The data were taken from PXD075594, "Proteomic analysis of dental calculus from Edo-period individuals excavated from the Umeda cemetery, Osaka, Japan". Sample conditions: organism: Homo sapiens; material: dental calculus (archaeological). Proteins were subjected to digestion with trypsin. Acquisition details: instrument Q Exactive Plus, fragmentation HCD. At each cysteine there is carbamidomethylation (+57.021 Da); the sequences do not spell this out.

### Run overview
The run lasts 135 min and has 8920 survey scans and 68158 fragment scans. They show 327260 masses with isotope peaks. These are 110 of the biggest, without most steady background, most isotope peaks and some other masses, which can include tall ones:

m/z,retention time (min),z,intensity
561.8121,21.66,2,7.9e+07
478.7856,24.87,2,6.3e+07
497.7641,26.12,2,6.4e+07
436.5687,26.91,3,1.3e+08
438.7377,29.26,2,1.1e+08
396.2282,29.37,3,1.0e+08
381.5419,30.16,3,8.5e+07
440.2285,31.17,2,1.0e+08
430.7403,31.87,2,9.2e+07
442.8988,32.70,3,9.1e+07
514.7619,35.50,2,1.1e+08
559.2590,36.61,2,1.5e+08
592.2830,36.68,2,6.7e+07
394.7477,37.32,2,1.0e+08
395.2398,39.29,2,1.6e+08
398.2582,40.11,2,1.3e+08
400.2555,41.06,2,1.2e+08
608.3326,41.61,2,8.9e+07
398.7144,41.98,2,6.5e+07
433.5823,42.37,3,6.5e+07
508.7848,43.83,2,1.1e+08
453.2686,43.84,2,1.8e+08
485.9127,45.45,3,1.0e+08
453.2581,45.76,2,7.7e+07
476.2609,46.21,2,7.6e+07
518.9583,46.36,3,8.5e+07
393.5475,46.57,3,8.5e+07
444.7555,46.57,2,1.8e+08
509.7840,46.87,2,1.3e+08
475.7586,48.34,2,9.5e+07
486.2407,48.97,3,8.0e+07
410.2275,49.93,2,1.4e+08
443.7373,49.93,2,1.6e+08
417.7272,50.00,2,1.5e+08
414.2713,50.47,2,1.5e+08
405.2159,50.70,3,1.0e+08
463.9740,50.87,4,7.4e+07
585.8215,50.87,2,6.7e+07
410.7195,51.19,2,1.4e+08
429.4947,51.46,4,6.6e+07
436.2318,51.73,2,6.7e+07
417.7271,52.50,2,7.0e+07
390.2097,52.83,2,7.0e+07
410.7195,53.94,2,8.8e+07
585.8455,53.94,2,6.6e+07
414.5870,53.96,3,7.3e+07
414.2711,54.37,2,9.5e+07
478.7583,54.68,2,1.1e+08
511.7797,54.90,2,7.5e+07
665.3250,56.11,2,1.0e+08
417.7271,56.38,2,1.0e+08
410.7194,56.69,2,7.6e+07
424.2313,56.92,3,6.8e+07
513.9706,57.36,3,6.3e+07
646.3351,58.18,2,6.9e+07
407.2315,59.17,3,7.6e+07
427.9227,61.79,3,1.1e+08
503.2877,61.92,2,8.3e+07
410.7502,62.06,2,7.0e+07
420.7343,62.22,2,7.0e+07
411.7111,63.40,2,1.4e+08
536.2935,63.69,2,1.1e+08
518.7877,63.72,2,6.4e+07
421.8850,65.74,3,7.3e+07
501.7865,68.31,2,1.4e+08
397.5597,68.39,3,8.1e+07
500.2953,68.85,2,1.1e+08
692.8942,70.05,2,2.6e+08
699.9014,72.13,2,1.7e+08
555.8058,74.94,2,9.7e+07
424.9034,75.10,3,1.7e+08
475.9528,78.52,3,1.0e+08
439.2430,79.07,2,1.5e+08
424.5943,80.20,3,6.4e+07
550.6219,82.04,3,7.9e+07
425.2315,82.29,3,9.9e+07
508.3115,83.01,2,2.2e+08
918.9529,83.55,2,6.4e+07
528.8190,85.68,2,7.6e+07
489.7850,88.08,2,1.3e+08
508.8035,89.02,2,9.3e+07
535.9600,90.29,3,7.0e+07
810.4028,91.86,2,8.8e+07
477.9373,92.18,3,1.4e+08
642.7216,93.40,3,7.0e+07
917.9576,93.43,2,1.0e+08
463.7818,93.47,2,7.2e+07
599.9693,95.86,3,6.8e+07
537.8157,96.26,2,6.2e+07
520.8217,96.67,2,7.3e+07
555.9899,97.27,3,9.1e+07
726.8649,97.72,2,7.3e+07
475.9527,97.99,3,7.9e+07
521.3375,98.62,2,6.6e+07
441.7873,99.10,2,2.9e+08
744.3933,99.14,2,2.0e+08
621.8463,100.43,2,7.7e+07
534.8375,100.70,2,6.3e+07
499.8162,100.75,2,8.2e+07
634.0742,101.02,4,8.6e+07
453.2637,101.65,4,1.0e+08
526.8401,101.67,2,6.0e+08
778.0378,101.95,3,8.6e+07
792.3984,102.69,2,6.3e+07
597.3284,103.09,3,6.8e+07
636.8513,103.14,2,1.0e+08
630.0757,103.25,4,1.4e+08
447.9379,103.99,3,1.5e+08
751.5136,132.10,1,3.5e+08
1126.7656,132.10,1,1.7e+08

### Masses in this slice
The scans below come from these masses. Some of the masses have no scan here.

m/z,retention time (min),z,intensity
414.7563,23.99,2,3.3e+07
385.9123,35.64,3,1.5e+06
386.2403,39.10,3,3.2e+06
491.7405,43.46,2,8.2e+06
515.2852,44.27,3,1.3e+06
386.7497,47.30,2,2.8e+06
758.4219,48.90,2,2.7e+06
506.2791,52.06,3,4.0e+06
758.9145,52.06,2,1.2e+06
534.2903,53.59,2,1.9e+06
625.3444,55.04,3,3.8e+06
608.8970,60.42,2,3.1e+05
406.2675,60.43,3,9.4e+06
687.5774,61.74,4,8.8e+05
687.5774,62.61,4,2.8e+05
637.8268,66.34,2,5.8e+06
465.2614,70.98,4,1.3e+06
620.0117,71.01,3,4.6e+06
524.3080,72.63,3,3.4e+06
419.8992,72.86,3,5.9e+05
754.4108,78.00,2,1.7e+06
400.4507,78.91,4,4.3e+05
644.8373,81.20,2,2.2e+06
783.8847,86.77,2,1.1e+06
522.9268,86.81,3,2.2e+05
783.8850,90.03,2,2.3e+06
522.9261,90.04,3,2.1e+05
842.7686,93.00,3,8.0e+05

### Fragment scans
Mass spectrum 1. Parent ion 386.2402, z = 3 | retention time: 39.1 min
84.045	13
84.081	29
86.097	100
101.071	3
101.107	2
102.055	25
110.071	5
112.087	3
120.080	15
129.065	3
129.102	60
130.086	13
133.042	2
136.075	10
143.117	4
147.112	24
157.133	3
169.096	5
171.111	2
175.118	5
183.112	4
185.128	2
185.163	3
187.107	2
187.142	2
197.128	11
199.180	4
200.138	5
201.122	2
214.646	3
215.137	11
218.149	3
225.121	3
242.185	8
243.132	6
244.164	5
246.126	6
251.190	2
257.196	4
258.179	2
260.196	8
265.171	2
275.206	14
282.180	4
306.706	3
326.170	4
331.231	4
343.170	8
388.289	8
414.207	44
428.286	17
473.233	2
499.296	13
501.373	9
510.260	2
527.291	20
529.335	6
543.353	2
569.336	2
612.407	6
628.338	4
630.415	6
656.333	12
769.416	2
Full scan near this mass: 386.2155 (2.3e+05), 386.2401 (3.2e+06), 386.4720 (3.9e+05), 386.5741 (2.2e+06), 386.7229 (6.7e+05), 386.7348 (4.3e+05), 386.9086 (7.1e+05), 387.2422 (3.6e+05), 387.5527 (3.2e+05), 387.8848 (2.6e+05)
Fragment matches: 147.112 is y1, 275.206 is y2, 388.289 is y3, 501.373 is y4, 251.190 is y4++, 630.415 is y5, 343.170 is b3, 414.207 is b4, 527.291 is b5, 656.333 is b6, 769.416 is b7, 129.102 is y1-H2O, 130.086 is y1-NH3, 257.196 is y2-H2O, 258.179 is y2-NH3, 612.407 is y5-H2O, 306.706 is y5-H2O++, 510.260 is b5-NH3, 499.296 is a5, 628.338 is a6, 101.071 is internal GA-CO, 129.065 is internal GA, 157.133 is internal AL-CO, 185.128 is internal AL, 215.137 is internal LE-CO, 225.121 is internal LE-H2O, 242.185 is internal IK, 243.132 is internal LE, 84.045 is imm. E-H2O, 84.081 is imm. K-NH3, 86.097 is imm. L/I, 101.107 is imm. K, 102.055 is imm. E, 112.087 is imm. R-NH3
Ranking:
1. RQ[+0.9840]GALELIKK, 0.98

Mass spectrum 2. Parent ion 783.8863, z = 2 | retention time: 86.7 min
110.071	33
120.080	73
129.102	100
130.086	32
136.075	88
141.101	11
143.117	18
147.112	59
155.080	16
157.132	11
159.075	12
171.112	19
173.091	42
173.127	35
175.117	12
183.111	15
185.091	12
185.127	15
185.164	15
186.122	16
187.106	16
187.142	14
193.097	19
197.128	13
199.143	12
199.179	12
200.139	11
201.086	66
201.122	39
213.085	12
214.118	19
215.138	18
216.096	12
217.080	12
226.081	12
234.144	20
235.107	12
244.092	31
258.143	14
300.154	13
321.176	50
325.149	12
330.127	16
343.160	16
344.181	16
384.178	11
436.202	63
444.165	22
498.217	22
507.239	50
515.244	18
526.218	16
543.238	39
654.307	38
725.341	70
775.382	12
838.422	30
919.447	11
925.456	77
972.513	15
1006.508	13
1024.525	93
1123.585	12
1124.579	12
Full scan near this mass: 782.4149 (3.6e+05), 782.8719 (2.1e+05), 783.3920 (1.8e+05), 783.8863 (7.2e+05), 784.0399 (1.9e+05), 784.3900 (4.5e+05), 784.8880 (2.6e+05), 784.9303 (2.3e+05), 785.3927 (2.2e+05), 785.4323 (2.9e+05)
Fragment matches: 147.112 is y1, 234.144 is y2, 321.176 is y3, 436.202 is y4, 507.239 is y5, 654.307 is y6, 725.341 is y7, 838.422 is y8, 925.456 is y9, 1024.525 is y10, 1123.585 is y11, 201.086 is b2, 330.127 is b3, 444.165 is b4, 543.238 is b5, 129.102 is y1-H2O, 130.086 is y1-NH3, 1006.508 is y10-H2O, 173.091 is a2, 515.244 is a5, 157.132 is internal IA-CO, 173.127 is internal SI-CO, 183.111 is internal SI-H2O, 185.127 is internal IA, 186.122 is internal NV-CO, 187.106 is internal VS, 199.143 is internal VV, 201.122 is internal SI, 214.118 is internal NV, 216.096 is internal EN-CO, 226.081 is internal EN-H2O, 244.092 is internal EN, 325.149 is internal ENV-H2O, 343.160 is internal ENV, 120.080 is imm. F, 1124.579 is y11 iso1
Ranking:
1. AEENVVSIAFADSSK, 0.99

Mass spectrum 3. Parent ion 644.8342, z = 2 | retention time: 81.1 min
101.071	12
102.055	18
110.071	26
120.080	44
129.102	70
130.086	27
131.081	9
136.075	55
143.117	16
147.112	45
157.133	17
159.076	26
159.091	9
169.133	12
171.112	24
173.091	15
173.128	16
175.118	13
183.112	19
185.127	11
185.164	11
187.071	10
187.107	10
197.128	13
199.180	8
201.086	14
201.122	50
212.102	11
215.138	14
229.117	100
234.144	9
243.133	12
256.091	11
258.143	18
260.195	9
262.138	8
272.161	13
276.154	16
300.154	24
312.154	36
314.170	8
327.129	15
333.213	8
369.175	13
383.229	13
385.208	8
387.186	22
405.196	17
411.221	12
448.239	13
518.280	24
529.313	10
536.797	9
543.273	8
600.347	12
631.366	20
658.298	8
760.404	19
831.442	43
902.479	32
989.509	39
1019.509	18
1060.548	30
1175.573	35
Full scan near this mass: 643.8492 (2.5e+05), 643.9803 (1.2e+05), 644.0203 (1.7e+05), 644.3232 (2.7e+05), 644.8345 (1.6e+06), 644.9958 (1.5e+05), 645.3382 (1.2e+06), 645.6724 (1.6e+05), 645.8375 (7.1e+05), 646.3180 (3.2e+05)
Fragment matches: 147.112 is y1, 276.154 is y2, 518.280 is y4, 631.366 is y5, 760.404 is y6, 831.442 is y7, 902.479 is y8, 989.509 is y9, 1060.548 is y10, 1175.573 is y11, 229.117 is b2, 300.154 is b3, 387.186 is b4, 658.298 is b7, 129.102 is y1-H2O, 130.086 is y1-NH3, 258.143 is y2-H2O, 369.175 is b4-H2O, 201.122 is a2, 272.161 is a3, 131.081 is internal AS-CO, 159.076 is internal AS, 173.091 is internal AE-CO, 187.071 is internal DA, 201.086 is internal AE, 215.138 is internal EL-CO, 243.133 is internal EL, 314.170 is internal AEL, 385.208 is internal AAEL, 102.055 is imm. E
Ranking:
1. IDASAAELVE[+14.0157]EK, 0.45

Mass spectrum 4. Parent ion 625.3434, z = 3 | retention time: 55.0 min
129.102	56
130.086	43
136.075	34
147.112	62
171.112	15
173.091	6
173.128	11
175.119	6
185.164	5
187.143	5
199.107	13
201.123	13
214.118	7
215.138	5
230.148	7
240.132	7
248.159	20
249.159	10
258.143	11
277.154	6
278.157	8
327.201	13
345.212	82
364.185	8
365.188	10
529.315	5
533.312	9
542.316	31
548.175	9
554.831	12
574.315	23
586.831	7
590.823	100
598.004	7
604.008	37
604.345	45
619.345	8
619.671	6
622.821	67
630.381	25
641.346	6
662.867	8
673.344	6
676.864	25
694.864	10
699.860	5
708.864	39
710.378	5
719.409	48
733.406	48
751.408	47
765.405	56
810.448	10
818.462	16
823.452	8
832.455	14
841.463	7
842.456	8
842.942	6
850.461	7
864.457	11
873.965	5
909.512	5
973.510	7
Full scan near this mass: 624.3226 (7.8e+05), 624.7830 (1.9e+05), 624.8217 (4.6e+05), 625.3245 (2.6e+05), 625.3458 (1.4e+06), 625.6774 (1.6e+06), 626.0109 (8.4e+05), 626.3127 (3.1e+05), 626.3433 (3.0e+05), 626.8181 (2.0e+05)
Fragment matches: 147.112 is y1, 248.159 is y2, 345.212 is y3, 630.381 is y6, 214.118 is b3, 973.510 is b9, 622.821 is b11++, 673.344 is b12++, 708.864 is b13++, 765.405 is b14++, 864.457 is b16++, 129.102 is y1-H2O, 130.086 is y1-NH3, 230.148 is y2-H2O, 327.201 is y3-H2O, 909.512 is b9-CH4SO, 699.860 is b13-H2O++, 604.008 is p-CH4SO+++, 619.671 is p-NH3+++, 604.345 is p-CH4SO+++ iso1
Ranking:
1. GGVM[+15.9949]TRLIERN[+0.9840]TAIPTK, 0.99

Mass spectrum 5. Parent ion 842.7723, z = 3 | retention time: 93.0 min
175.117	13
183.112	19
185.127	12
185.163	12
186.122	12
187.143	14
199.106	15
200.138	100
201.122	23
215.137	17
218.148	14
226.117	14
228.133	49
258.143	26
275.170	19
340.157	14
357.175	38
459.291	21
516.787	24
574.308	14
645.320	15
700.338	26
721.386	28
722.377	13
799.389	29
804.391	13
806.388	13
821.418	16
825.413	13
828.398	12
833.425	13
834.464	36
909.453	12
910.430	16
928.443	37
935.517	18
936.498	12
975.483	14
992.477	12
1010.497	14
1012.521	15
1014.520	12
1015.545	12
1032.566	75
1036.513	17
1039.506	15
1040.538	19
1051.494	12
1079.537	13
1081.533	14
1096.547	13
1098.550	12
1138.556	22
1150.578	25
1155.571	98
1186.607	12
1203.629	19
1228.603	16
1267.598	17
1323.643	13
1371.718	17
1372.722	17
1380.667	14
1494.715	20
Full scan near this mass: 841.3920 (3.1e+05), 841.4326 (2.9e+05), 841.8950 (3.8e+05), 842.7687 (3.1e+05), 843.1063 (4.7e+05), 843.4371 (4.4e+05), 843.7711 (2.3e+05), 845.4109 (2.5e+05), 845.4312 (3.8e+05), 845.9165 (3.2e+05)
Fragment matches: 275.170 is y2, 459.291 is y4, 574.308 is y5, 721.386 is y6, 834.464 is y7, 935.517 is y8, 1032.566 is y9, 516.787 is y9++, 1203.629 is y11, 1371.718 is y13, 228.133 is b2, 357.175 is b3, 1040.538 is b11, 1155.571 is b12, 1323.643 is b14, 1380.667 is b15, 1494.715 is b16, 258.143 is y2-NH3, 1015.545 is y9-NH3, 1186.607 is y11-NH3, 799.389 is y16-NH3++, 1138.556 is b12-NH3, 200.138 is a2, 185.127 is internal AI, 187.143 is internal TL-CO, 199.106 is internal PT, 215.137 is internal TL, 226.117 is internal PAG, 340.157 is internal PAGN, 645.320 is internal PTLFDA, 1372.722 is y13 iso1
Ranking:
1. NIEVAARTGGADPAGNPTLFDAIQK, 0.99

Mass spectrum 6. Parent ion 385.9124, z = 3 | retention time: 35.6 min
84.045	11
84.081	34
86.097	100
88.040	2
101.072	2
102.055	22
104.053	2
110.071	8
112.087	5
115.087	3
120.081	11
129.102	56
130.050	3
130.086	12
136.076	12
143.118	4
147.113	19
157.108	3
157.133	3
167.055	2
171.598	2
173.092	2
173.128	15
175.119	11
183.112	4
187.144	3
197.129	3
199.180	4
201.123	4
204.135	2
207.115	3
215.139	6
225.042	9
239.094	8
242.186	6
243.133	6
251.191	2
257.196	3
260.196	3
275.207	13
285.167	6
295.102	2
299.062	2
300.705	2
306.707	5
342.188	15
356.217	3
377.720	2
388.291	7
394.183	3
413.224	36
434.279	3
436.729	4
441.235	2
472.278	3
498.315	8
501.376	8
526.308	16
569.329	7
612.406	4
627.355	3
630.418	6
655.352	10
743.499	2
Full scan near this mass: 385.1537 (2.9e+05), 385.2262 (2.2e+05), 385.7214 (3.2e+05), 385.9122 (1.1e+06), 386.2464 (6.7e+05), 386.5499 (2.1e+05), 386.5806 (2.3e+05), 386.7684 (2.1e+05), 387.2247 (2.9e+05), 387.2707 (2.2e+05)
Against scan 1, this peptide measures about 0.98 Da lighter. Recurring here: scan 1's y1, y2, y3, y4, y4++ and y5. Moved by the same mass: scan 1's b3 to 342.188, b4 to 413.224, b5 to 526.308, b6 to 655.352.
Fragment matches: 147.113 is y1, 275.207 is y2, 388.291 is y3, 501.376 is y4, 251.191 is y4++, 630.418 is y5, 743.499 is y6, 285.167 is b2, 342.188 is b3, 171.598 is b3++, 413.224 is b4, 207.115 is b4++, 526.308 is b5, 655.352 is b6, 129.102 is y1-H2O, 130.086 is y1-NH3, 257.196 is y2-H2O, 612.406 is y5-H2O, 306.707 is y5-H2O++, 498.315 is a5, 627.355 is a6, 215.139 is internal LE-CO, 242.186 is internal IK, 243.133 is internal LE, 356.217 is internal LEL, 84.045 is imm. E-H2O, 84.081 is imm. K-NH3, 86.097 is imm. L/I, 101.072 is imm. Q, 102.055 is imm. E, 112.087 is imm. R-NH3
Ranking:
1. RQGALELIKK, 0.99

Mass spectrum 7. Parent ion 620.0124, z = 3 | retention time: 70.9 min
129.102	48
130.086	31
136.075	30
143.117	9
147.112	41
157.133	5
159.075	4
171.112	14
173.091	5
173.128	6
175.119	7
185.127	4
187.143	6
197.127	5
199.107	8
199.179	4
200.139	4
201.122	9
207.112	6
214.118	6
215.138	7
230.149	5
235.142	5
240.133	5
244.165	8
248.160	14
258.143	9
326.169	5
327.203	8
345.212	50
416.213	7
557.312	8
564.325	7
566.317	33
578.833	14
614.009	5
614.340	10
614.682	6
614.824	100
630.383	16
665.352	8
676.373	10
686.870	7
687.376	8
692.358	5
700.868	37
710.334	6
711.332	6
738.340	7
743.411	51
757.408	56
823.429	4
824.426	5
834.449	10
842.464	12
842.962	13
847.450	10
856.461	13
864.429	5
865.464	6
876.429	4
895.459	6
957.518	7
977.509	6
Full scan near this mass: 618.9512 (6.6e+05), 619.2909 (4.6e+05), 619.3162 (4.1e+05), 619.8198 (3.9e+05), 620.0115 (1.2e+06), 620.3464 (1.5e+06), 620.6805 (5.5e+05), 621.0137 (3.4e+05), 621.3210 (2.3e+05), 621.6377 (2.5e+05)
Compared with scan 4, the neutral mass is about 15.99 Da lighter. The peaks in common include that scan's b3, y1, y2, y3 and y6. Moved by the same mass, divided by the ion's charge: scan 4's b9 to 957.518, b11++ to 614.824, b12++ to 665.352, b13++ to 700.868, b14++ to 757.408.
Fragment matches: 147.112 is y1, 248.160 is y2, 345.212 is y3, 630.383 is y6, 214.118 is b3, 957.518 is b9, 557.312 is b10++, 614.824 is b11++, 665.352 is b12++, 700.868 is b13++, 757.408 is b14++, 856.461 is b16++, 129.102 is y1-H2O, 130.086 is y1-NH3, 230.149 is y2-H2O, 327.203 is y3-H2O, 692.358 is b13-NH3++, 847.450 is b16-H2O++, 614.009 is p-H2O+++, 614.340 is p-NH3+++, 157.133 is internal AI-CO, 171.112 is internal PT-CO, 173.091 is internal TA, 185.127 is internal AI, 199.107 is internal PT
Ranking:
1. GGVMTRLIERN[+0.9840]TAIPTK, 0.99

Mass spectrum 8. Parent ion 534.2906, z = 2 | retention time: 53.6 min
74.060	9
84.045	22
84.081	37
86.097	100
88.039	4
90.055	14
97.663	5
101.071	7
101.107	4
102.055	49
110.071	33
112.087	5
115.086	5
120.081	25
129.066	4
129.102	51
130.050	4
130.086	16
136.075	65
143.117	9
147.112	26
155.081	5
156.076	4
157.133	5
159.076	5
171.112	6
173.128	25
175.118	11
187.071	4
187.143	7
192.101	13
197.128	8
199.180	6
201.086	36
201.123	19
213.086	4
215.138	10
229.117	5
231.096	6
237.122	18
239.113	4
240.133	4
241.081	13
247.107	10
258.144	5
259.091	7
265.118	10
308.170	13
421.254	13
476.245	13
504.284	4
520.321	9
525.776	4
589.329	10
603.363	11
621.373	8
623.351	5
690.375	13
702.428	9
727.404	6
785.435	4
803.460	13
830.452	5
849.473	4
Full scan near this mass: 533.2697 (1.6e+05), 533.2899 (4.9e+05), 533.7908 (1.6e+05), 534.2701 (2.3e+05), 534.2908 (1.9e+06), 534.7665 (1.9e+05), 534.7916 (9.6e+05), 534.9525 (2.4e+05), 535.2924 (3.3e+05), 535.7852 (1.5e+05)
Fragment matches: 90.055 is y1, 171.112 is b2, 308.170 is b3, 421.254 is b4, 520.321 is b5, 621.373 is b6, 849.473 is b8, 201.086 is y2-H2O, 603.363 is b6-H2O, 702.428 is b7-H2O, 143.117 is a2, 525.776 is p-NH3++, 74.060 is imm. T, 84.045 is imm. E-H2O, 86.097 is imm. L/I, 102.055 is imm. E, 110.071 is imm. H
Ranking:
1. VAHLVTVEEA, 0.90

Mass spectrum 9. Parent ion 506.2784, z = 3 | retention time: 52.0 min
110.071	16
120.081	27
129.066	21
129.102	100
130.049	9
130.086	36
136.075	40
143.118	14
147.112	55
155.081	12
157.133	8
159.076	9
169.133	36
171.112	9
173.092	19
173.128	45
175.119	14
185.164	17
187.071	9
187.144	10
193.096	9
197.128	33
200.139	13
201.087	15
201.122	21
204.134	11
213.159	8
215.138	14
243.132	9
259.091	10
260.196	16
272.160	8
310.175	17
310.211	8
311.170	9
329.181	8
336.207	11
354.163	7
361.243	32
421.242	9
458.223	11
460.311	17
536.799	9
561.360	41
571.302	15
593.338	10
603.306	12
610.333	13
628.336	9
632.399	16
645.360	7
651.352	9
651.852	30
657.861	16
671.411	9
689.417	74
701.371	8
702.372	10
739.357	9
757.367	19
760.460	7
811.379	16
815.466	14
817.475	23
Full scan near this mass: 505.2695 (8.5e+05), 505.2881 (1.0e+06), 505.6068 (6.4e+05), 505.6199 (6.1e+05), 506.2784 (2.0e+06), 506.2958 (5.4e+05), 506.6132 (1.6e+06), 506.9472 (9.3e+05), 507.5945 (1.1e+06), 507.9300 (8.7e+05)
Fragment matches: 147.112 is y1, 260.196 is y2, 361.243 is y3, 460.311 is y4, 561.360 is y5, 632.399 is y6, 689.417 is y7, 760.460 is y8, 817.475 is y9, 200.139 is b2, 329.181 is b3, 458.223 is b4, 571.302 is b5, 757.367 is b7, 129.102 is y1-H2O, 130.086 is y1-NH3, 671.411 is y7-H2O, 336.207 is y7-H2O++, 311.170 is b3-H2O, 739.357 is b7-H2O, 811.379 is b8-NH3, 272.160 is internal ATV
Ranking:
1. AKEQ[+0.9840]LEGAGATVTLK, 0.99

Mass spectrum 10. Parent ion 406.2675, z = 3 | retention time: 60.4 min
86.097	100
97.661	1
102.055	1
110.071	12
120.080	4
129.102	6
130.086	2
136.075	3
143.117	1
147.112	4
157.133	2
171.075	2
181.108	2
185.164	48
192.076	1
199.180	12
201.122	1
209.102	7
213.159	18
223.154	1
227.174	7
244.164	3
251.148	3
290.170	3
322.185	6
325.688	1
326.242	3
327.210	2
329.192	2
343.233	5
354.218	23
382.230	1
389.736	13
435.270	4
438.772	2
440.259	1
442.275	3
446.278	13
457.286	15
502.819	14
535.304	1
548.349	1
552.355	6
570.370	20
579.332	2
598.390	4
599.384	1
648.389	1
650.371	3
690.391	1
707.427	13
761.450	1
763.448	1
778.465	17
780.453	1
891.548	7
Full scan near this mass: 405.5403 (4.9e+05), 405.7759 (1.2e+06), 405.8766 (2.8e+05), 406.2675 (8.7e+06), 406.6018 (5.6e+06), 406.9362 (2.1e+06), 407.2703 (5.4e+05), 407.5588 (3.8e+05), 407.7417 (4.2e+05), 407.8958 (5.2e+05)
Fragment matches: 147.112 is y1, 244.164 is y2, 457.286 is y4, 570.370 is y5, 707.427 is y6, 354.218 is y6++, 778.465 is y7, 389.736 is y7++, 891.548 is y8, 446.278 is y8++, 502.819 is y9++, 552.355 is y10++, 213.159 is b2, 326.242 is b3, 129.102 is y1-H2O, 130.086 is y1-NH3, 440.259 is y4-NH3, 185.164 is a2, 181.108 is internal AH-CO, 199.180 is internal IL-CO, 209.102 is internal AH, 223.154 is internal HL-CO, 227.174 is internal IL, 251.148 is internal HL, 322.185 is internal LAH, 327.210 is internal LGR, 435.270 is internal ILAH, 86.097 is imm. L/I, 110.071 is imm. H
Ranking:
1. IVILAHLGRPK, 0.99

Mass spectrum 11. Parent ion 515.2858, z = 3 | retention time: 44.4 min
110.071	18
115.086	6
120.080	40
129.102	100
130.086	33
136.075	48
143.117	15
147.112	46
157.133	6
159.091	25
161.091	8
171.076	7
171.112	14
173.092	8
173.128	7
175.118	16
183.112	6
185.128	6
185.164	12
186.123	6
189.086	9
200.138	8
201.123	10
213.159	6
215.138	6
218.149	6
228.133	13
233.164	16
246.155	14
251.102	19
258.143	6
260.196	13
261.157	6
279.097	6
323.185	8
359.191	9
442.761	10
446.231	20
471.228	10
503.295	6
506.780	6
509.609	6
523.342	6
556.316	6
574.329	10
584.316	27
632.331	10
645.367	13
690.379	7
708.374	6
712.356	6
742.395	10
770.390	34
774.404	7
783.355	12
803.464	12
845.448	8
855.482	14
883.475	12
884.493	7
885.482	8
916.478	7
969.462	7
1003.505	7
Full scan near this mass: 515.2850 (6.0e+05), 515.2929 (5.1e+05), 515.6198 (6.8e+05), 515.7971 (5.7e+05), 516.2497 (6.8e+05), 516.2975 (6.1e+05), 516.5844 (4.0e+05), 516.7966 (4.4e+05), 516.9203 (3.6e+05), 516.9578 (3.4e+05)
Fragment matches: 175.118 is y1, 246.155 is y2, 446.231 is y4, 574.329 is y5, 645.367 is y6, 323.185 is y6++, 774.404 is y7, 845.448 is y8, 916.478 is y9, 1003.505 is y10, 708.374 is y14++, 186.123 is b2, 556.316 is y5-H2O, 509.609 is p-NH3+++
Ranking:
1. KGLELSAAEAKAEAR, 0.99

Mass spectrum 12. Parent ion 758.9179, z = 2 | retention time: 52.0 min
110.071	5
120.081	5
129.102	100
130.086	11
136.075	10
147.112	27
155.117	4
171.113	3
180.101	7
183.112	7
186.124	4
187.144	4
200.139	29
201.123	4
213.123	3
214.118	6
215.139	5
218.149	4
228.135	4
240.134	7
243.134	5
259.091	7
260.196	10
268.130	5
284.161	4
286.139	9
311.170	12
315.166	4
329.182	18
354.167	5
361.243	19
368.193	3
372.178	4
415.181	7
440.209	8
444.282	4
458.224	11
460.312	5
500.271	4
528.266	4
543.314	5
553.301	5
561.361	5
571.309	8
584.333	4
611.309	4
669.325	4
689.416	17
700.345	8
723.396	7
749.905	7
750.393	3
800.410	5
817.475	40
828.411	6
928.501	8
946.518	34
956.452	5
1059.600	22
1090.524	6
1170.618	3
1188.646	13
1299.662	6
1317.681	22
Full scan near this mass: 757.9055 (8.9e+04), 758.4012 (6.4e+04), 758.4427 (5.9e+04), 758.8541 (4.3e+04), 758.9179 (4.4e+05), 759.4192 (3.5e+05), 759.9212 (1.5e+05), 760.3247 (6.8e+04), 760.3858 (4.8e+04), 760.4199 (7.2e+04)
The same neutral mass as scan 9, at another charge and at about the same time. Recurring here: that scan's b5, y1, y2, y3, y4, y5, y7 and y9.
Fragment matches: 147.112 is y1, 260.196 is y2, 361.243 is y3, 460.312 is y4, 561.361 is y5, 689.416 is y7, 817.475 is y9, 946.518 is y10, 1059.600 is y11, 1188.646 is y12, 1317.681 is y13, 723.396 is y14++, 200.139 is b2, 329.182 is b3, 458.224 is b4, 571.309 is b5, 700.345 is b6, 828.411 is b8, 129.102 is y1-H2O, 130.086 is y1-NH3, 928.501 is y10-H2O, 1299.662 is y13-H2O, 183.112 is b2-NH3, 311.170 is b3-H2O, 440.209 is b4-H2O, 553.301 is b5-H2O, 543.314 is a5, 800.410 is a8, 749.905 is p-H2O++, 750.393 is p-NH3++, 187.144 is internal TL-CO, 201.123 is internal TV, 215.139 is internal TL, 243.134 is internal Q[+0.9840]L, 259.091 is internal EQ[+0.9840], 354.167 is internal EQ[+0.9840]L-H2O, 372.178 is internal EQ[+0.9840]L, 500.271 is internal KEQ[+0.9840]L
Ranking:
1. AKEQ[+0.9840]LEGAGATVTLK, 0.99

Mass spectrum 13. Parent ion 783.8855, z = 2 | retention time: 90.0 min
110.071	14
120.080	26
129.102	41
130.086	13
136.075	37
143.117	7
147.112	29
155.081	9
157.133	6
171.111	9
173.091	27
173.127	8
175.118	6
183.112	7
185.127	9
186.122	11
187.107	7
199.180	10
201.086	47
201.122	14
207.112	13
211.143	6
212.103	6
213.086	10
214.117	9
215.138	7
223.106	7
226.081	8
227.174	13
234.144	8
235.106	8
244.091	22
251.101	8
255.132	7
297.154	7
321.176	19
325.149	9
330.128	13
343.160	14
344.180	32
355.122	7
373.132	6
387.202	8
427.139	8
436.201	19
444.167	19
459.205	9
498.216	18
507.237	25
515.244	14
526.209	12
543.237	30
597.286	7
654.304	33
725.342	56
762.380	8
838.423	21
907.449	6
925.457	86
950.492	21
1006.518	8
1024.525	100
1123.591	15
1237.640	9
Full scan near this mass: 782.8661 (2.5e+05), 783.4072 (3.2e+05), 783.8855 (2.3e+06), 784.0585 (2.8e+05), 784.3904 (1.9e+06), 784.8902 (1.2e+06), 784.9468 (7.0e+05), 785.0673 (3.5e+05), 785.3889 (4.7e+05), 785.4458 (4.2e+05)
Same precursor as scan 2, but 3 min later. The peaks in common include scan 2's y4, y5, y6, y7, y8, y9, y10 and y11.
Fragment matches: 147.112 is y1, 234.144 is y2, 321.176 is y3, 436.201 is y4, 507.237 is y5, 654.304 is y6, 725.342 is y7, 838.423 is y8, 925.457 is y9, 1024.525 is y10, 1123.591 is y11, 1237.640 is y12, 201.086 is b2, 330.128 is b3, 444.167 is b4, 543.237 is b5, 129.102 is y1-H2O, 130.086 is y1-NH3, 907.449 is y9-H2O, 1006.518 is y10-H2O, 427.139 is b4-NH3, 526.209 is b5-NH3, 173.091 is a2, 515.244 is a5, 157.133 is internal IA-CO, 173.127 is internal SI-CO, 183.112 is internal SI-H2O, 185.127 is internal IA, 186.122 is internal NV-CO, 187.107 is internal VS, 201.122 is internal SI, 214.117 is internal NV, 226.081 is internal EN-H2O, 244.091 is internal EN, 325.149 is internal ENV-H2O, 343.160 is internal ENV, 355.122 is internal EEN-H2O, 373.132 is internal EEN, 120.080 is imm. F
Ranking:
1. AEENVVSIAFADSSK, 0.99

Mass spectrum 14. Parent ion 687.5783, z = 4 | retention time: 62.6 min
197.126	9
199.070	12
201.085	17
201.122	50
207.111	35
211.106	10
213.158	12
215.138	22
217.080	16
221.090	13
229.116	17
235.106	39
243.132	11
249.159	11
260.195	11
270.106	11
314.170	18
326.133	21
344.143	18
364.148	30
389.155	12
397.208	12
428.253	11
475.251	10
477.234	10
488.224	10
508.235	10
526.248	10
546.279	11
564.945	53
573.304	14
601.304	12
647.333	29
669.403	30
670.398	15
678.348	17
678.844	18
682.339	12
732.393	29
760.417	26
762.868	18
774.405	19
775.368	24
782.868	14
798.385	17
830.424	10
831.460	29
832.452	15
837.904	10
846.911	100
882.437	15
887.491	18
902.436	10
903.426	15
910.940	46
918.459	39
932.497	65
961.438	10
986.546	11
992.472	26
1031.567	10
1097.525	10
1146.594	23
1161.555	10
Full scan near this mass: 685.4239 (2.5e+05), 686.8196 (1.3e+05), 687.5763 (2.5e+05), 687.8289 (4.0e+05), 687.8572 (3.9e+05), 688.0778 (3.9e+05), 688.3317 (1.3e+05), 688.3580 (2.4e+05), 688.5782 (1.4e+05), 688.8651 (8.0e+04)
Fragment matches: 732.393 is y6, 918.459 is y8, 762.868 is y13++, 798.385 is y14++, 846.911 is y15++, 564.945 is y15+++, 882.437 is y16++, 910.940 is y17++, 992.472 is y18++, 235.106 is b2, 364.148 is b3, 477.234 is b4, 508.235 is y9-H2O++, 837.904 is y15-H2O++, 207.111 is a2, 314.170 is internal AEL
Ranking:
1. YAELASEYGAPAYARTDADATREQK, 0.90

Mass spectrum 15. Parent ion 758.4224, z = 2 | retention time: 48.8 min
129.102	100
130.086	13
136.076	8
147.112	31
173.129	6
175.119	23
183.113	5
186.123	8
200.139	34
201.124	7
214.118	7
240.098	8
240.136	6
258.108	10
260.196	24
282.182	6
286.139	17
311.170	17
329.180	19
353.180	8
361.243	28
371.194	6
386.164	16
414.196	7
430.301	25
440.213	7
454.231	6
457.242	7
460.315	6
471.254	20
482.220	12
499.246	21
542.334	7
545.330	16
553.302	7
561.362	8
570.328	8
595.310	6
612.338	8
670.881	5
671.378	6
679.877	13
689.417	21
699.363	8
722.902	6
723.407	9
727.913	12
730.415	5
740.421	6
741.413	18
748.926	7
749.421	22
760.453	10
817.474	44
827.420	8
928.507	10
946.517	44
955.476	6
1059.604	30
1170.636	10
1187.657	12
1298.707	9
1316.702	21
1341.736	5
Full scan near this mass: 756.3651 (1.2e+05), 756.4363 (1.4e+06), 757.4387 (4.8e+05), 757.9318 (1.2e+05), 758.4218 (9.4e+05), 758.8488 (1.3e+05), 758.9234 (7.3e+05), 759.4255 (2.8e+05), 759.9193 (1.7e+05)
Relative to scan 9, the neutral mass is about 0.98 Da lighter. The peaks in common include that scan's y1, y2, y3, y4, y5, y7, y8 and y9. Moved by the same mass: that scan's b4 to 457.242, b5 to 570.328.
Fragment matches: 147.112 is y1, 260.196 is y2, 361.243 is y3, 460.315 is y4, 561.362 is y5, 689.417 is y7, 760.453 is y8, 817.474 is y9, 946.517 is y10, 1059.604 is y11, 1187.657 is y12, 1316.702 is y13, 722.902 is y14++, 200.139 is b2, 329.180 is b3, 457.242 is b4, 570.328 is b5, 699.363 is b6, 827.420 is b8, 955.476 is b10, 129.102 is y1-H2O, 130.086 is y1-NH3, 928.507 is y10-H2O, 1170.636 is y12-NH3, 183.113 is b2-NH3, 311.170 is b3-H2O, 440.213 is b4-NH3, 553.302 is b5-NH3, 749.421 is p-H2O++, 173.129 is internal TV-CO, 201.124 is internal TV, 240.098 is internal EQ-H2O, 258.108 is internal EQ, 353.180 is internal EQL-H2O, 371.194 is internal EQL, 723.407 is y14++ iso1
Ranking:
1. AKEQLEGAGATVTLK, 0.99

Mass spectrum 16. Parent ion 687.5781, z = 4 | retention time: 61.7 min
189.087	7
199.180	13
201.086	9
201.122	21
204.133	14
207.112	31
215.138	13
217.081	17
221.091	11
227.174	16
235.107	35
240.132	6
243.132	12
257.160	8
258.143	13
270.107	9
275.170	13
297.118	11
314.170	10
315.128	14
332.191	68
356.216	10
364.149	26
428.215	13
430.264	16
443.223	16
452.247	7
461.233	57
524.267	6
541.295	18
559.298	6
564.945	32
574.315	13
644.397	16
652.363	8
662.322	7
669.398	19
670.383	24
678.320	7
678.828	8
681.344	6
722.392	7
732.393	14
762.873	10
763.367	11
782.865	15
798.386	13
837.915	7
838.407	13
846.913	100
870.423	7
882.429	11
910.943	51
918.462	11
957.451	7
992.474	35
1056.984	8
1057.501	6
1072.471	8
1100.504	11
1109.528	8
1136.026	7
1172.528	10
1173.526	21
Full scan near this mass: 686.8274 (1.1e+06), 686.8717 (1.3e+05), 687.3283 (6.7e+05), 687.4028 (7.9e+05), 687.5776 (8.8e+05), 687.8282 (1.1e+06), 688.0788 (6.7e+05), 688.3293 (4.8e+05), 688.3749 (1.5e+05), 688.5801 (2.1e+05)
The same precursor as scan 14. Recurring here: that scan's y8, y13++, y14++, y15++, y15+++, y16++, y17++ and y18++.
Fragment matches: 275.170 is y2, 732.393 is y6, 918.462 is y8, 681.344 is y12++, 762.873 is y13++, 798.386 is y14++, 846.913 is y15++, 564.945 is y15+++, 882.429 is y16++, 910.943 is y17++, 992.474 is y18++, 1056.984 is y19++, 1100.504 is y20++, 1136.026 is y21++, 838.407 is y23+++, 235.107 is b2, 364.149 is b3, 1172.528 is b22++, 257.160 is y2-H2O, 258.143 is y2-NH3, 837.915 is y15-H2O++, 207.112 is a2, 189.087 is internal SE-CO, 201.086 is internal AE, 215.138 is internal EL-CO, 217.081 is internal SE, 221.091 is internal YG, 240.132 is internal APA, 243.132 is internal EL, 314.170 is internal AEL, 559.298 is internal PAYAR
Ranking:
1. YAELASEYGAPAYARTDADATREQK, 0.99

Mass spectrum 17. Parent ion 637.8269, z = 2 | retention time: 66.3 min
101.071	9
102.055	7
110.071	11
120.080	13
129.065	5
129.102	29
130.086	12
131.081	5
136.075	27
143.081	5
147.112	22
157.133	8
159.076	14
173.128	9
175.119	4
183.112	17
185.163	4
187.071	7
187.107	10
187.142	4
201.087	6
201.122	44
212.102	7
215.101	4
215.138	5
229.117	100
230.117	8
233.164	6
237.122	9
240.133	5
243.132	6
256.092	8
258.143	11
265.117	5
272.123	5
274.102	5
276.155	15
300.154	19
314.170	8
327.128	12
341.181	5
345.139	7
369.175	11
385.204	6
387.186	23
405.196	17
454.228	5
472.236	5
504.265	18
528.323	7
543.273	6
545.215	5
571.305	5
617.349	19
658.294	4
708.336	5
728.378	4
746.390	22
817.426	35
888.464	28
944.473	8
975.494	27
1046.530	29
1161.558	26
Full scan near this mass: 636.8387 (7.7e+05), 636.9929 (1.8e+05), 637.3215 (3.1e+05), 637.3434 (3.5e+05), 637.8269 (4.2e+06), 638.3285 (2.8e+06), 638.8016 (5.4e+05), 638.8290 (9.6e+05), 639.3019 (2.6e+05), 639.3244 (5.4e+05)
Fragment matches: 147.112 is y1, 276.155 is y2, 405.196 is y3, 504.265 is y4, 617.349 is y5, 746.390 is y6, 817.426 is y7, 888.464 is y8, 975.494 is y9, 1046.530 is y10, 1161.558 is y11, 229.117 is b2, 300.154 is b3, 387.186 is b4, 129.102 is y1-H2O, 130.086 is y1-NH3, 258.143 is y2-H2O, 728.378 is y6-H2O, 369.175 is b4-H2O, 201.122 is a2, 131.081 is internal AS-CO, 143.081 is internal AA, 159.076 is internal AS, 187.071 is internal DA, 201.087 is internal AE, 215.138 is internal EL-CO, 243.132 is internal EL, 256.092 is internal DAS-H2O, 272.123 is internal AAE, 274.102 is internal DAS, 314.170 is internal AEL, 345.139 is internal DASA, 385.204 is internal AAEL, 102.055 is imm. E
Ranking:
1. IDASAAELVEEK, 0.99

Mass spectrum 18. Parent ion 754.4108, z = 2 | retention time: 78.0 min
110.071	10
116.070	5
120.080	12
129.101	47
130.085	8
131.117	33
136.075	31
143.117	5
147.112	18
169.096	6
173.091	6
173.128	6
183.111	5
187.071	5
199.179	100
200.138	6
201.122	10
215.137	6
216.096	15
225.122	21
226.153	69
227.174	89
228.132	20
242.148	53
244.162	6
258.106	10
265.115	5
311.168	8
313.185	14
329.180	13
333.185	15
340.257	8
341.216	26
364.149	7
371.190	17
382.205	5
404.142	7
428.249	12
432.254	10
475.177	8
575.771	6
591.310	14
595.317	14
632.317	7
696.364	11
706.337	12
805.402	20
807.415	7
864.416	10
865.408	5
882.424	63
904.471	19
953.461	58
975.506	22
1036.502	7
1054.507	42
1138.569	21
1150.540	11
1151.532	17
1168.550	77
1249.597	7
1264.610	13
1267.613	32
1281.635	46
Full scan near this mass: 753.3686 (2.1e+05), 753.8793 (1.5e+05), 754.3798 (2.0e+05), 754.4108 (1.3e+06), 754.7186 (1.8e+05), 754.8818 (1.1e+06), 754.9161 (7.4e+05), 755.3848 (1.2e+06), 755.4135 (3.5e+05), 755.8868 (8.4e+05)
Fragment matches: 333.185 is y3, 432.254 is y4, 595.317 is y5, 696.364 is y6, 882.424 is y8, 953.461 is y9, 1054.507 is y10, 1168.550 is y11, 1281.635 is y12, 227.174 is b2, 340.257 is b3, 864.416 is y8-H2O, 1036.502 is y10-H2O, 1150.540 is y11-H2O, 1151.532 is y11-NH3, 575.771 is y11-H2O++, 1264.610 is y12-NH3, 632.317 is y12-H2O++, 199.179 is a2, 173.091 is internal TA, 187.071 is internal EG, 200.138 is internal IN-CO, 216.096 is internal NT, 228.132 is internal IN, 258.106 is internal AEG, 265.115 is internal TY, 311.168 is internal INT-H2O, 329.180 is internal INT, 136.075 is imm. Y
Ranking:
1. LIINTAEGTYVSRA, 0.99
Probable second peptide in the scan: LQEYAVVDYSPKP, charge 2, m/z 754.88; its peaks: 116.070 is y1, 242.148 is b2, 244.162 is y2, 341.216 is y3, 371.190 is b3, 428.249 is y4, 591.310 is y5, 706.337 is y6, 805.402 is y7, 904.471 is y8, 975.506 is y9, 1138.569 is y10, 1267.613 is y11

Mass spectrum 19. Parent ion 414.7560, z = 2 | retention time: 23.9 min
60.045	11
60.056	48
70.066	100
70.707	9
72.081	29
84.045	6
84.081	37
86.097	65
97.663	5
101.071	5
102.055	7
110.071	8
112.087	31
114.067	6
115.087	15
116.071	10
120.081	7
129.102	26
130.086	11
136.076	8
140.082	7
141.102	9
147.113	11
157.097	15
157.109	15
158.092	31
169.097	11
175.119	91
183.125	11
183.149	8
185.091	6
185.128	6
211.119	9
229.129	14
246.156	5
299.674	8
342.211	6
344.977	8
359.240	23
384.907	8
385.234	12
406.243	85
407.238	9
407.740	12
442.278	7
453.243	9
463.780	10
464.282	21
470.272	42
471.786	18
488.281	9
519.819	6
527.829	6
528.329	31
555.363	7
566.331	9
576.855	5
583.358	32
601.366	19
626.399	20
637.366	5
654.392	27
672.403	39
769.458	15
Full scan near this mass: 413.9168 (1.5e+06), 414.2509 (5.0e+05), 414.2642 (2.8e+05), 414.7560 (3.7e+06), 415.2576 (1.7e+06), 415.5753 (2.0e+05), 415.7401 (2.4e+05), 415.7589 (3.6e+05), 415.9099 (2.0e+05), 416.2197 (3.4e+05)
Fragment matches: 175.119 is y1, 246.156 is y2, 359.240 is y3, 488.281 is y4, 601.366 is y5, 672.403 is y6, 470.272 is b4, 583.358 is b5, 654.392 is b6, 157.109 is y1-H2O, 158.092 is y1-NH3, 229.129 is y2-NH3, 342.211 is y3-NH3, 211.119 is b2-NH3, 453.243 is b4-NH3, 566.331 is b5-NH3, 637.366 is b6-NH3, 442.278 is a4, 555.363 is a5, 626.399 is a6, 406.243 is p-NH3++, 185.128 is internal AI, 84.045 is imm. E-H2O, 86.097 is imm. L/I, 102.055 is imm. E, 112.087 is imm. R-NH3
Ranking:
1. RAIELAR, 0.55
2. RAIQ[+0.9840]IAR, 0.35
The evidence is split between these peptides.

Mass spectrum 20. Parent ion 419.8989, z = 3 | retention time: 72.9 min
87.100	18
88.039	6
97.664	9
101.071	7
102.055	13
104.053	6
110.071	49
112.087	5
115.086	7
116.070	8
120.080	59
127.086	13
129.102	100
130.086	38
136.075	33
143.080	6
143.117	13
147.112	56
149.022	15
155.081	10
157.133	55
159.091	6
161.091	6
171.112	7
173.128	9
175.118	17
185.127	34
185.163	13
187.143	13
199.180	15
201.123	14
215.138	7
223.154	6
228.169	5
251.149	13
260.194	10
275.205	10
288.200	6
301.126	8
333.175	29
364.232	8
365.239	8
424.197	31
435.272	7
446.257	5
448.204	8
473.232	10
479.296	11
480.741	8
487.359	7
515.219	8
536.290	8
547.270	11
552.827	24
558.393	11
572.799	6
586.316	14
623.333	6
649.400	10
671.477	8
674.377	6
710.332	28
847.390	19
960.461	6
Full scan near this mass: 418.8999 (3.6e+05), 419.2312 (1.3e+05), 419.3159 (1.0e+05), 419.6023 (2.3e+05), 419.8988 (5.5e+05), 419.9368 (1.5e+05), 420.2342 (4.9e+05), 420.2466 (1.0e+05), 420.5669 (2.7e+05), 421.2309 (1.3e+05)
Fragment matches: 147.112 is y1, 333.175 is y3, 448.204 is y4, 547.270 is y5, 710.332 is y6, 847.390 is y7, 424.197 is y7++, 480.741 is y8++, 572.799 is y10++, 185.127 is b2, 129.102 is y1-H2O, 130.086 is y1-NH3, 157.133 is a2, 223.154 is internal LH-CO, 251.149 is internal LH, 301.126 is internal HY, 364.232 is internal LLH, 435.272 is internal ALLH, 515.219 is internal HYVD, 88.039 is imm. D, 102.055 is imm. E, 110.071 is imm. H, 136.075 is imm. Y
Ranking:
1. IALLHYVDGEK, 0.99

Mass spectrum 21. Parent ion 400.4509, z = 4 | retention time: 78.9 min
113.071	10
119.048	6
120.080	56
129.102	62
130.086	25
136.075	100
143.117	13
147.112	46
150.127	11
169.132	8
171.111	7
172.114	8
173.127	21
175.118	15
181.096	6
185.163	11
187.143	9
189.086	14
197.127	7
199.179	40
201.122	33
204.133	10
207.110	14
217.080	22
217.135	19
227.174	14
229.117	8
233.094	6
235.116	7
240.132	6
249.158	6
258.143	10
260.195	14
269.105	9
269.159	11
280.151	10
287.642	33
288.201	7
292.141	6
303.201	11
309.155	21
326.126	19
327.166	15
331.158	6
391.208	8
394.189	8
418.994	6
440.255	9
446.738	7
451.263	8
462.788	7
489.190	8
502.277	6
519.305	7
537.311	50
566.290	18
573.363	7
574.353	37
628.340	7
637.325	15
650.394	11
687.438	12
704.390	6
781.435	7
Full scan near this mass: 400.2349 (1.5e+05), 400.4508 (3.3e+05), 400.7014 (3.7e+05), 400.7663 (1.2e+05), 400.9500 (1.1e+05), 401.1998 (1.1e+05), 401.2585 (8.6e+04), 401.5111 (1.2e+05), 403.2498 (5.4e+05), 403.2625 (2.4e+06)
Fragment matches: 147.112 is y1, 303.201 is y3, 440.255 is y4, 537.311 is y5, 269.159 is y5++, 650.394 is y6, 781.435 is y7, 637.325 is y11++, 326.126 is b3, 489.190 is b4, 129.102 is y1-H2O, 130.086 is y1-NH3, 446.738 is y8-H2O++, 292.141 is internal PHG, 391.208 is internal PHGV, 136.075 is imm. Y
Ranking:
1. GMHYLSEMLPHGVK, 0.99

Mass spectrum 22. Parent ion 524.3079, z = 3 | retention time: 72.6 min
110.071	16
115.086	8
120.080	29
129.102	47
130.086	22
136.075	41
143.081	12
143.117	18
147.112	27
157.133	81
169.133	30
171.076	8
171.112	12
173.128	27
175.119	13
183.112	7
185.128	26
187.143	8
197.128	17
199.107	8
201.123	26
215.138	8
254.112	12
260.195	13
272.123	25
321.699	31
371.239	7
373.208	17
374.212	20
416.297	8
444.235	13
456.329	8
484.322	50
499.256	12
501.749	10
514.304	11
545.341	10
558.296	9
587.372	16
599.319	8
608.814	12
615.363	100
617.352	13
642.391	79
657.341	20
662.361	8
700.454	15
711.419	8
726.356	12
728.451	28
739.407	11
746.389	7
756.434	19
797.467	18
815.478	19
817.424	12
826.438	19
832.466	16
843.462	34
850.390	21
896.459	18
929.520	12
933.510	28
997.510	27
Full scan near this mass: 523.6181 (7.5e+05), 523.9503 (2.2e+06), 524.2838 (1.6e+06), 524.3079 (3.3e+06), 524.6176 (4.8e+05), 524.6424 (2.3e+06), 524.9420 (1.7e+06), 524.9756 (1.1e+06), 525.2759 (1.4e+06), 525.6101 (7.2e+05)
Fragment matches: 147.112 is y1, 260.195 is y2, 416.297 is y3, 545.341 is y4, 642.391 is y5, 321.699 is y5++, 756.434 is y6, 843.462 is y7, 371.239 is b3, 484.322 is b4, 615.363 is b5, 728.451 is b6, 815.478 is b7, 929.520 is b8, 129.102 is y1-H2O, 130.086 is y1-NH3, 739.407 is y6-NH3, 826.438 is y7-NH3, 711.419 is b6-NH3, 797.467 is b7-H2O, 456.329 is a4, 587.372 is a5, 700.454 is a6
Ranking:
1. RLTLMLSNPERLK, 0.99
Probable second peptide in the scan: ALSTTVTGIEM[+15.9949]FRK, charge 3, m/z 523.95; its peaks: 185.128 is b2, 373.208 is b4, 726.356 is y5, 896.459 is y7, 997.510 is y8

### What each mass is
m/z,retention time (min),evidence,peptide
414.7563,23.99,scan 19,RAIELAR (uncertain)
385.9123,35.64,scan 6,RQGALELIKK
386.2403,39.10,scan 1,RQ[+0.9840]GALELIKK
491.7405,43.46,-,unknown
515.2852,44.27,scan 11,KGLELSAAEAKAEAR
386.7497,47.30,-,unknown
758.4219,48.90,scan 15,AKEQLEGAGATVTLK
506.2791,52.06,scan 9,AKEQ[+0.9840]LEGAGATVTLK
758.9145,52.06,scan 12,AKEQ[+0.9840]LEGAGATVTLK
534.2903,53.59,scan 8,VAHLVTVEEA
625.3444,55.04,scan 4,GGVM[+15.9949]TRLIERN[+0.9840]TAIPTK
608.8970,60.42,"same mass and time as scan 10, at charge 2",IVILAHLGRPK
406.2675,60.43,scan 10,IVILAHLGRPK
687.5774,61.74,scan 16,YAELASEYGAPAYARTDADATREQK
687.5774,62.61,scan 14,YAELASEYGAPAYARTDADATREQK
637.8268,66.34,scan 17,IDASAAELVEEK
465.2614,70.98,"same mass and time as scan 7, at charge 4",GGVMTRLIERN[+0.9840]TAIPTK
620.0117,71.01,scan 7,GGVMTRLIERN[+0.9840]TAIPTK
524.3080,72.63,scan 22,RLTLMLSNPERLK
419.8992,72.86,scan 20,IALLHYVDGEK
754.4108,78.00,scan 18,LIINTAEGTYVSRA
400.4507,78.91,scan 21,GMHYLSEMLPHGVK
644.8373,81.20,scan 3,IDASAAELVE[+14.0157]EK (only a guess)
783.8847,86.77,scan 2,AEENVVSIAFADSSK
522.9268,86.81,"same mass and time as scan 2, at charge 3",AEENVVSIAFADSSK
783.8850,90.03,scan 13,AEENVVSIAFADSSK
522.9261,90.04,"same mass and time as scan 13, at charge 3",AEENVVSIAFADSSK
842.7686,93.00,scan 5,NIEVAARTGGADPAGNPTLFDAIQK